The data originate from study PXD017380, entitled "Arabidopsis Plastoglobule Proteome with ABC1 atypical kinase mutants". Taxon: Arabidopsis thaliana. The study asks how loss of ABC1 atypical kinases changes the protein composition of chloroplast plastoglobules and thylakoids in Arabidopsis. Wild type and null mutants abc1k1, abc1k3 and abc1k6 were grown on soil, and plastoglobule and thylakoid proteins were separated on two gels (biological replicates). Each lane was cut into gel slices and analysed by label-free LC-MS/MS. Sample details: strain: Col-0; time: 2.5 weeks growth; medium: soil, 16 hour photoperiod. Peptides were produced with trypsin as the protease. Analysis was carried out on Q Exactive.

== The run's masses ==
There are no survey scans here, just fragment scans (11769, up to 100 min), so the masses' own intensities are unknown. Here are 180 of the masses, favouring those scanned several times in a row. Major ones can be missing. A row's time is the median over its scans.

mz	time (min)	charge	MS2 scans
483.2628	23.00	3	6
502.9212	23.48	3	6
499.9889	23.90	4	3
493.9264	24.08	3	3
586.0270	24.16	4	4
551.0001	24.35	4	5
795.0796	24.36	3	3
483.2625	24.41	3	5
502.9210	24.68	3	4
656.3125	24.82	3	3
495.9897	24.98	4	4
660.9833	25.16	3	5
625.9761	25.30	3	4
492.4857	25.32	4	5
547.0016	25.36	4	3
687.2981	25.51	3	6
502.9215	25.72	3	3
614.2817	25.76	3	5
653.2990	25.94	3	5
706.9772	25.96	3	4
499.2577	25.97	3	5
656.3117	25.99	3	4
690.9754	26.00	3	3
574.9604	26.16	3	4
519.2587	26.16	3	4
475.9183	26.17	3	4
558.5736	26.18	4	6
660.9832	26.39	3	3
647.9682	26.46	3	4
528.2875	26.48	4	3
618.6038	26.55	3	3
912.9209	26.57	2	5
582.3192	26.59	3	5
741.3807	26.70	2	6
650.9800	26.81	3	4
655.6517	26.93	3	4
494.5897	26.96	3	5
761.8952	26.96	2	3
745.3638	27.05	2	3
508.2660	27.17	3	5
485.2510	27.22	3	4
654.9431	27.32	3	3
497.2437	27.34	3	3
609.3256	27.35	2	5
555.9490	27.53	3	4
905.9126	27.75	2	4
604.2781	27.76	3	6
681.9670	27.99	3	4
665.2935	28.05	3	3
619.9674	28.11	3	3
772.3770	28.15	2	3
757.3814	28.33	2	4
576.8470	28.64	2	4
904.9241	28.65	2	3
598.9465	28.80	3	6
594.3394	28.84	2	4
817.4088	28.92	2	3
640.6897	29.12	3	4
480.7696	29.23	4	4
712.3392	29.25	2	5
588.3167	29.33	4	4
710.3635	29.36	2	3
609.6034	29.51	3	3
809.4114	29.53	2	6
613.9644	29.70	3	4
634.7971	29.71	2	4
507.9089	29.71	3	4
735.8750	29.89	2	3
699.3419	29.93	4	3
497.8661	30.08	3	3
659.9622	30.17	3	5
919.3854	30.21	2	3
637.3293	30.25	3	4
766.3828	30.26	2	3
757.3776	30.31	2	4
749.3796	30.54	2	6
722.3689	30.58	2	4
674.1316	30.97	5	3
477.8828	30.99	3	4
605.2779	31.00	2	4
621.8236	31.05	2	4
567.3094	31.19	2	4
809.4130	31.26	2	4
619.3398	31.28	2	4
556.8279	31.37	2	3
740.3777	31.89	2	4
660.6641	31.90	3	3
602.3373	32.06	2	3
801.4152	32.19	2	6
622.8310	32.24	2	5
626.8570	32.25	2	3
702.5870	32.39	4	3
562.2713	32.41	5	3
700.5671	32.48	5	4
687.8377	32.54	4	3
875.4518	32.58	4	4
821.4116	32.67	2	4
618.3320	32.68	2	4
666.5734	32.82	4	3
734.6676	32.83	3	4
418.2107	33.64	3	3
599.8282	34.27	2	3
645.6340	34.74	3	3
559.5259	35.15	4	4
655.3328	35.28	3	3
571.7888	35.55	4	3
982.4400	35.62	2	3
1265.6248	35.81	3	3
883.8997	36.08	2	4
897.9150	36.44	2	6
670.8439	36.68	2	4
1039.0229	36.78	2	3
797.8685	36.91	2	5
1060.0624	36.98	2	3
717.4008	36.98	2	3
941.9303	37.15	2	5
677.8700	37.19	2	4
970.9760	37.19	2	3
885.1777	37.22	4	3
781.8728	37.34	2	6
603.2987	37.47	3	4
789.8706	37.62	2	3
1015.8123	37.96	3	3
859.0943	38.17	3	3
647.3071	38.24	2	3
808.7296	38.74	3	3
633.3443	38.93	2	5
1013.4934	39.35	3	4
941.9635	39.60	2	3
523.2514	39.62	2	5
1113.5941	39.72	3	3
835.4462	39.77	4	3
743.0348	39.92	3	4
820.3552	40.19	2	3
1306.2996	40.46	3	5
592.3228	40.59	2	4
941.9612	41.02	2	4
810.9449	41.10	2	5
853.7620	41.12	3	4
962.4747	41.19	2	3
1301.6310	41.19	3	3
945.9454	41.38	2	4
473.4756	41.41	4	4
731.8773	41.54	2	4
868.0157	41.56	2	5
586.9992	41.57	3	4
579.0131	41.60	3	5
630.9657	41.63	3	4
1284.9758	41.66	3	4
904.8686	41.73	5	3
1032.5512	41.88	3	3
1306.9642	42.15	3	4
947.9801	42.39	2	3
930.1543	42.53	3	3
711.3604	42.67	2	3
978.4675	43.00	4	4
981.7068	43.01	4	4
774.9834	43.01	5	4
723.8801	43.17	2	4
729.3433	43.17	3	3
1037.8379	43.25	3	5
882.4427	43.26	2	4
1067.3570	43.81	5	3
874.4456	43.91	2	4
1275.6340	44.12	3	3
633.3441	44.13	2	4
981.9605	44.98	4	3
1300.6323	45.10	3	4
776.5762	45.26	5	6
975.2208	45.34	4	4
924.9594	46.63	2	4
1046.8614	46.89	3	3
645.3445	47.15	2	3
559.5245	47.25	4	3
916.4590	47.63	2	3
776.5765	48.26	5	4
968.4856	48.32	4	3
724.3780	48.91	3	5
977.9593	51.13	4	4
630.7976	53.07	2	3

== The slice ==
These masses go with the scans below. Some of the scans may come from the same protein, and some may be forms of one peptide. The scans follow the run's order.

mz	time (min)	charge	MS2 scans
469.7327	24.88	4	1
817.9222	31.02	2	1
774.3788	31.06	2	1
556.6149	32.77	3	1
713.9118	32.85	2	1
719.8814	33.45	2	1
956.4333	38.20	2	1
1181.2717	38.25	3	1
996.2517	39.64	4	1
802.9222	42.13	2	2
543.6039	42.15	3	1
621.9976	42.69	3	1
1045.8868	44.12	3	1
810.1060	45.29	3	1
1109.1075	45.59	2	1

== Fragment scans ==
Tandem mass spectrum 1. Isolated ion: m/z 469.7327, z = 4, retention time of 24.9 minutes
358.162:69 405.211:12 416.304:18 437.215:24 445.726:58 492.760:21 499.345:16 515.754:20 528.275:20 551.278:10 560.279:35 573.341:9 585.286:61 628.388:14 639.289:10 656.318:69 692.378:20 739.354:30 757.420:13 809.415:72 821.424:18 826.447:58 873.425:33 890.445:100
First choice: unknown

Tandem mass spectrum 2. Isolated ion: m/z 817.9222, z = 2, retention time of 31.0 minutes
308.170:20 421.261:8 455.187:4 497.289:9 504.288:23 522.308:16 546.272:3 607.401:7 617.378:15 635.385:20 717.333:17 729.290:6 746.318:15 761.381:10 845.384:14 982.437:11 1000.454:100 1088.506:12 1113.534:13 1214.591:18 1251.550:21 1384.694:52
First choice: IHGLTIPADGNYQVH (prob. 0.99)
Source protein: Aldehyde dehydrogenase family 2 member B4, mitochondrial (ALDH2B4, Q9SU63)
Peak identities: 546.272 is y4, 717.333 is y6 +GN, 1000.454 is y9 +PAD, 1113.534 is y10 +I, 1214.591 is y11 +T, 1384.694 is y13 +GL, 761.381 is y14++ +H, 308.170 is b3 +IHG, 421.261 is b4 +L, 522.308 is b5 +T, 635.385 is b6 +I, 982.437 is y9-H2O, 504.288 is b5-H2O, 617.378 is b6-H2O, 607.401 is a6, 455.187 is internal PADGN

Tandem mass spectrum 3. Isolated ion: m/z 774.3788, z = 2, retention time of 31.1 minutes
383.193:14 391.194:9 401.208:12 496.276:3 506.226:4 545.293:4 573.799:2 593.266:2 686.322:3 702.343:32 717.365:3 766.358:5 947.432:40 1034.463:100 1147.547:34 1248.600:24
First choice: ADITLSC[+71.0371]APVDESR (prob. 0.65); alternatively something else (prob. 0.35)
Source protein: Glucose-1-phosphate adenylyltransferase large subunit 3, chloroplastic (APL3, P55231), if the peptide is right
Peak identities: 391.194 is y3 +ESR, 506.226 is y4 +D, 702.343 is y6 +PV, 947.432 is y8 +C[+71.0371]A, 1034.463 is y9 +S, 1147.547 is y10 +L, 1248.600 is y11 +T, 401.208 is b4, 383.193 is b4-H2O, 496.276 is b5-H2O

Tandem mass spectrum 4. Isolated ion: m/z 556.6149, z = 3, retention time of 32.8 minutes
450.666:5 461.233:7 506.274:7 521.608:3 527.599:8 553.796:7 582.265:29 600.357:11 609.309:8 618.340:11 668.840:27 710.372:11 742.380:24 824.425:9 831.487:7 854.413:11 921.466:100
First choice: SPFTEGKPNGFLSMR (prob. 0.99)
Source protein: Glutamate--cysteine ligase, chloroplastic (GSH1, P46309)
Peak identities: 506.274 is y4, 710.372 is y6 +GF, 824.425 is y7 +N, 921.466 is y8 +P, 461.233 is y8++, 553.796 is y10++ +GK, 668.840 is y12++ +TE, 742.380 is y13++ +F, 609.309 is y11-H2O++

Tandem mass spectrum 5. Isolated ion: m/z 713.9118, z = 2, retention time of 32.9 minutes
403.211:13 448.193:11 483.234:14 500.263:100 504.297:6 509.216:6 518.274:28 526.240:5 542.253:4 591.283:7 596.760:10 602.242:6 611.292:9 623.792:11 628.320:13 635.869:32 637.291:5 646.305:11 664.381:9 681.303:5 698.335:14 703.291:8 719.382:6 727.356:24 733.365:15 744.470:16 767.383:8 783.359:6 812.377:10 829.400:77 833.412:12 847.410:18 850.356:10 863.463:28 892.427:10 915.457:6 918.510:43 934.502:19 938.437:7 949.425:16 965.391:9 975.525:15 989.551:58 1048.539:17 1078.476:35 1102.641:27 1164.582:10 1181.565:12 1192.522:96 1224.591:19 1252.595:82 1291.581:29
First choice: VGPALAC[+71.0371]GNTIVLK (prob. 0.40); alternatively something else (prob. 0.60)
Source protein: Aldehyde dehydrogenase family 2 member B4, mitochondrial (ALDH2B4, Q9SU63), if the peptide is right
Peak identities: 744.470 is y7, 918.510 is y8 +C[+71.0371], 989.551 is y9 +A, 1102.641 is y10 +L, 635.869 is y12++ +PA, 664.381 is y13++ +G

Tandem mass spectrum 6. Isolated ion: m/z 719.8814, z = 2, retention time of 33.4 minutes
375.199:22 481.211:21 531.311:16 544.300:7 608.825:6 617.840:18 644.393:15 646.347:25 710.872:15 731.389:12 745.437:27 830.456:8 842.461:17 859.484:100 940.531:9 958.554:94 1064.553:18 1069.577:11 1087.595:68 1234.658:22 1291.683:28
First choice: FGFEVNTLRPMK (prob. 0.99)
Source protein: Glutamate--cysteine ligase, chloroplastic (GSH1, P46309)
Peak identities: 531.311 is y4, 644.393 is y5 +L, 745.437 is y6 +T, 859.484 is y7 +N, 958.554 is y8 +V, 1087.595 is y9 +E, 544.300 is y9++, 1234.658 is y10 +F, 617.840 is y10++, 1291.683 is y11 +G, 646.347 is y11++, 481.211 is b4, 1064.553 is b9, 842.461 is y7-NH3, 940.531 is y8-H2O, 1069.577 is y9-H2O, 608.825 is y10-H2O++, 710.872 is prec-H2O++

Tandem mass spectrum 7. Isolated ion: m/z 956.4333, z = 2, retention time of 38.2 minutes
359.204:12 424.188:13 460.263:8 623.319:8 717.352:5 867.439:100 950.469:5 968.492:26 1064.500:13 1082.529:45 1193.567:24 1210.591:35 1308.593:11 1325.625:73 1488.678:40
First choice: FEFYDQNTPFYTSPR (prob. 0.99)
Source protein: Glucose-1-phosphate adenylyltransferase large subunit 3, chloroplastic (APL3, P55231)
Peak identities: 359.204 is y3 +SPR, 623.319 is y5 +YT, 867.439 is y7 +PF, 968.492 is y8 +T, 1082.529 is y9 +N, 1210.591 is y10 +Q, 1325.625 is y11 +D, 1488.678 is y12 +Y, 424.188 is b3 +FEF, 950.469 is y8-H2O, 1193.567 is y10-NH3, 1308.593 is y11-NH3

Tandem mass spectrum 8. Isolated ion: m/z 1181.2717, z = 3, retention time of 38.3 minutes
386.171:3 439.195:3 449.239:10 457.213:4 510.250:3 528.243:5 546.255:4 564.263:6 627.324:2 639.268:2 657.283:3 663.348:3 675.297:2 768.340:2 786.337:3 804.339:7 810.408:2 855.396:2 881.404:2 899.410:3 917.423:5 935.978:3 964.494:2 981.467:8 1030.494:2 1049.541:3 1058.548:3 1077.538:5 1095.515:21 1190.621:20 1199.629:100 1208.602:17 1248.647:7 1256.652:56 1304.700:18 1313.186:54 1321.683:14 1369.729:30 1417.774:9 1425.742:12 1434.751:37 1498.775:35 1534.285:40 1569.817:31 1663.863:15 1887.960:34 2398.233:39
First choice: GTSSAAAEEIINPSVQVSHTQLLINGNFVDSASGK (prob. 0.99)
Source protein: Aldehyde dehydrogenase family 2 member B4, mitochondrial (ALDH2B4, Q9SU63)
Peak identities: 449.239 is y5, 564.263 is y6 +D, 810.408 is y8 +FV, 981.467 is y10 +GN, 1095.515 is y11 +N, 1208.602 is y12 +I, 1321.683 is y13 +L, 1434.751 is y14 +L, 1663.863 is y16 +TQ, 1887.960 is y18 +SH, 2398.233 is y23, 1199.629 is y23++, 1256.652 is y24++ +N, 1313.186 is y25++ +I, 1369.729 is y26++ +I, 1498.775 is y28++ +EE, 1534.285 is y29++ +A, 1569.817 is y30++ +A, 546.255 is b7, 675.297 is b8 +E, 804.339 is b9 +E, 917.423 is b10 +I, 1030.494 is b11 +I, 935.978 is y18-NH3++, 1049.541 is y20-NH3++, 1190.621 is y23-H2O++, 1425.742 is y27-NH3++, 386.171 is b5-H2O, 528.243 is b7-H2O, 657.283 is b8-H2O, 786.337 is b9-H2O, 899.410 is b10-H2O

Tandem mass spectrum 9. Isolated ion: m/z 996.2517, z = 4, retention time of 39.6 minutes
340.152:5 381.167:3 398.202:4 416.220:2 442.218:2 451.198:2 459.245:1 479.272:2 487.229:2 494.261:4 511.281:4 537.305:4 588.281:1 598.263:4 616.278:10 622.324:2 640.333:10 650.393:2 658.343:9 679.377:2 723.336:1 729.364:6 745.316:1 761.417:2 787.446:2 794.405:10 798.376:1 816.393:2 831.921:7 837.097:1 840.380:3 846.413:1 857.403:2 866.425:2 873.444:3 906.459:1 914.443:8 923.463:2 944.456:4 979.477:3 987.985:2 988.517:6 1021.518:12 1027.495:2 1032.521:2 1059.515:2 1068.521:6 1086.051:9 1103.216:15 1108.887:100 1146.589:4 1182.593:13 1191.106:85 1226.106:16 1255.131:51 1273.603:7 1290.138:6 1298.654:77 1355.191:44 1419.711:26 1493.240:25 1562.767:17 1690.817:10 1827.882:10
First choice: QSISLEPGGQFELSGAPLETLHQTC[+57.0215]AE[+14.0157]VNSHLYQVK (prob. 0.35); alternatively something else (prob. 0.65)
Source protein: Glutamate--cysteine ligase, chloroplastic (GSH1, P46309), if the peptide is right
Peak identities: 537.305 is y4, 650.393 is y5 +L, 787.446 is y6 +H, 988.517 is y8 +NS, 1562.767 is y13, 1690.817 is y14 +Q, 1827.882 is y15 +H, 914.443 is y15++, 1021.518 is y17++ +TL, 1086.051 is y18++ +E, 1191.106 is y20++ +PL, 794.405 is y20+++, 1255.131 is y22++ +GA, 837.097 is y22+++, 1298.654 is y23++ +S, 1355.191 is y24++ +L, 1419.711 is y25++ +E, 1493.240 is y26++ +F, 1108.887 is y30+++, 416.220 is b4, 658.343 is b6 +LE, 1273.603 is b12, 1146.589 is b22++, 1182.593 is y20-NH3++, 1290.138 is y23-NH3++, 398.202 is b4-H2O, 511.281 is b5-H2O, 640.333 is b6-H2O, 979.477 is b10-H2O, 487.229 is internal PGGQF, 616.278 is internal PGGQFE

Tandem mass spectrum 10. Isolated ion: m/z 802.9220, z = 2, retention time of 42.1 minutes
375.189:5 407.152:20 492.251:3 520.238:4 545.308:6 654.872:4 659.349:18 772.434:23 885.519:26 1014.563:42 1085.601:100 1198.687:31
First choice: YDQIAELLNGIAER (prob. 0.99)
Source protein: Glutamate--cysteine ligase, chloroplastic (GSH1, P46309)
Peak identities: 545.308 is y5, 659.349 is y6 +N, 772.434 is y7 +L, 885.519 is y8 +L, 1014.563 is y9 +E, 1085.601 is y10 +A, 1198.687 is y11 +I, 407.152 is b3 +YDQ, 520.238 is b4 +I, 654.872 is y12-H2O++, 492.251 is a4

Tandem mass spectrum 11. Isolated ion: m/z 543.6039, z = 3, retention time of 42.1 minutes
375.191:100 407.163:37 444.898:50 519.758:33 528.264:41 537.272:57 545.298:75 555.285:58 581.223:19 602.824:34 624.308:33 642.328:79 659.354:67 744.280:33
Compared with scan 10, this peptide measures about 23.96 Da heavier. Shared peaks include that scan's b3, y5 and y6.
First choice: YDQIAELLNGIAER with an aluminium ion in place of three protons (+23.958 Da); the site is not settled (prob. 0.90)
Source protein: Glutamate--cysteine ligase, chloroplastic (GSH1, P46309)
Peak identities: 375.191 is y3 +AER, 545.298 is y5 +GI, 659.354 is y6 +N, 519.758 is y9++ +E[+23.9581]LL, 555.285 is y10++ +A, 407.163 is b3 +YDQ, 744.280 is b6 +IAE[+23.9581], 642.328 is y6-NH3, 602.824 is y11-H2O++

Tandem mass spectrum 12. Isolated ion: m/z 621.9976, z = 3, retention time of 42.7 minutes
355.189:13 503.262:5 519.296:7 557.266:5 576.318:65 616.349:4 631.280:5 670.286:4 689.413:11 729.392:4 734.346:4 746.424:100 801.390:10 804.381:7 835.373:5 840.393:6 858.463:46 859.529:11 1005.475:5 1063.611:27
First choice: AVAEEMGIGFLGIGFQPK (prob. 0.90)
Source protein: Glutamate--cysteine ligase, chloroplastic (GSH1, P46309)
Peak identities: 519.296 is y4, 576.318 is y5 +G, 746.424 is y7 +GI, 1063.611 is y10 +GFL, 631.280 is b6, 801.390 is b8 +GI, 1005.475 is b10 +GF, 729.392 is y7-NH3, 670.286 is b7-H2O, 840.393 is b9-H2O

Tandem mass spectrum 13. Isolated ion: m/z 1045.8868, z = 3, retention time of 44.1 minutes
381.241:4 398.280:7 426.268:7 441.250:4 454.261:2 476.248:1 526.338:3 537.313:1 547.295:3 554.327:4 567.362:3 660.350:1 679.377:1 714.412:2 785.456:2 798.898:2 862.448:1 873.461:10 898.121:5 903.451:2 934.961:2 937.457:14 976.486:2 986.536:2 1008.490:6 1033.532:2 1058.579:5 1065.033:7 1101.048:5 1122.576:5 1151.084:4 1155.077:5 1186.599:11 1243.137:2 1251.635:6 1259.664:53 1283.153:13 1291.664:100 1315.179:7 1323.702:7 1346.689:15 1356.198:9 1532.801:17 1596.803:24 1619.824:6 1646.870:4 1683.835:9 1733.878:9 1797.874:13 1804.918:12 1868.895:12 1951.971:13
First choice: AGLALQPIATALFANSPFTEGKPNGFLSM[+15.9949]R (prob. 0.99)
Source protein: Glutamate--cysteine ligase, chloroplastic (GSH1, P46309)
Peak identities: 937.457 is y8, 1122.576 is y10 +GK, 1251.635 is y11 +E, 1596.803 is y14 +PFT, 798.898 is y14++, 1683.835 is y15 +S, 1797.874 is y16 +N, 1868.895 is y17 +A, 934.961 is y17++, 1008.490 is y18++ +F, 1065.033 is y19++ +L, 1151.084 is y21++ +TA, 1186.599 is y22++ +A, 1243.137 is y23++ +I, 1291.664 is y24++ +P, 1532.801 is y29++, 426.268 is b5, 554.327 is b6 +Q, 873.461 is y8-CH4SO, 1058.579 is y10-CH4SO, 1619.824 is y15-CH4SO, 1733.878 is y16-CH4SO, 1804.918 is y17-CH4SO, 1951.971 is y18-CH4SO, 976.486 is y18-CH4SO++, 1259.664 is y24-CH4SO++, 1283.153 is y24-NH3++, 1346.689 is y25-H2O++, 537.313 is b6-NH3, 398.280 is a5, 526.338 is a6

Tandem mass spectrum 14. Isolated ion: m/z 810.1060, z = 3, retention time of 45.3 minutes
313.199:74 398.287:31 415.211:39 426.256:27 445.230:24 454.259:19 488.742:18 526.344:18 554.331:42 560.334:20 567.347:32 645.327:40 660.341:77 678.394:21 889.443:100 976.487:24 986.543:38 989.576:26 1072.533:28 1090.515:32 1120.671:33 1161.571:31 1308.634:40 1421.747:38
Compared with scan 13, the neutral mass is about 707.34 Da lighter. Recurring here: scan 13's b6. Moved by the same mass, divided by the ion's charge: that scan's y14 to 889.443 (y8 here), y14++ to 445.230 (y8++ here), y15 to 976.487 (y9 here), y16 to 1090.515 (y10 here), y17 to 1161.571 (y11 here).
First choice: AGLALQPIATALFANSPFTEGKPN (prob. 0.90)
Source protein: Glutamate--cysteine ligase, chloroplastic (GSH1, P46309)
Peak identities: 645.327 is y6, 889.443 is y8 +PF, 445.230 is y8++, 976.487 is y9 +S, 488.742 is y9++, 1090.515 is y10 +N, 1161.571 is y11 +A, 1308.634 is y12 +F, 554.331 is b6, 1120.671 is b12, 1072.533 is y10-H2O, 989.576 is b11-H2O, 660.341 is internal PFTEGK

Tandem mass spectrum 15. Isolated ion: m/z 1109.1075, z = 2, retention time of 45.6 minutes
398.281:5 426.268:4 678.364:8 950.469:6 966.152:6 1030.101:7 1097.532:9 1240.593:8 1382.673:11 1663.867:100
First choice: AGLALQPIATALFANSPFTEGK (prob. 0.60); alternatively something else (prob. 0.40)
Source protein: Glutamate--cysteine ligase, chloroplastic (GSH1, P46309), if the peptide is right
Peak identities: 950.469 is y9, 1097.532 is y10 +F, 1382.673 is y13 +TAL, 1663.867 is y16 +PIA, 426.268 is b5

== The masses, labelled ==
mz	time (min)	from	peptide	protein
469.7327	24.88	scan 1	unlabelled	-
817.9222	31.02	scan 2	IHGLTIPADGNYQVH	ALDH2B4
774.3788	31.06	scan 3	ADITLSC[+71.0371]APVDESR (uncertain)	APL3, if the peptide is right
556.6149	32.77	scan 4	SPFTEGKPNGFLSMR	GSH1
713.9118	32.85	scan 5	VGPALAC[+71.0371]GNTIVLK (only a guess)	ALDH2B4, if the peptide is right
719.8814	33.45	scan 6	FGFEVNTLRPMK	GSH1
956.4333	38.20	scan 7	FEFYDQNTPFYTSPR	APL3
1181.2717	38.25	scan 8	GTSSAAAEEIINPSVQVSHTQLLINGNFVDSASGK	ALDH2B4
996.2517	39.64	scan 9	QSISLEPGGQFELSGAPLETLHQTC[+57.0215]AE[+14.0157]VNSHLYQVK (only a guess)	GSH1, if the peptide is right
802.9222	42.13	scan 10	YDQIAELLNGIAER	GSH1
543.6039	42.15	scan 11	YDQIAELLNGIAER plus an aluminium ion in place of three protons (+23.958 Da), site not determined	GSH1
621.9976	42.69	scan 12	AVAEEMGIGFLGIGFQPK	GSH1
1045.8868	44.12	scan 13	AGLALQPIATALFANSPFTEGKPNGFLSM[+15.9949]R	GSH1
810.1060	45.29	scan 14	AGLALQPIATALFANSPFTEGKPN	GSH1
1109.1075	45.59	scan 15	AGLALQPIATALFANSPFTEGK (uncertain)	GSH1, if the peptide is right

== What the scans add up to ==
- Scans 2 and 8: 2 peptides of Aldehyde dehydrogenase family 2 member B4, mitochondrial (ALDH2B4, Q9SU63). These scans cover residues 39-73 and 176-190 of its 538 residues. Scan 5 may belong here too.
- Scans 4, 6, 10, 11, 12, 13 and 14: 6 peptides of Glutamate--cysteine ligase, chloroplastic (GSH1, P46309). These scans cover residues 117-142, 198-215 and 271-300 of its 522 residues. Scans 9 and 15 may belong here too.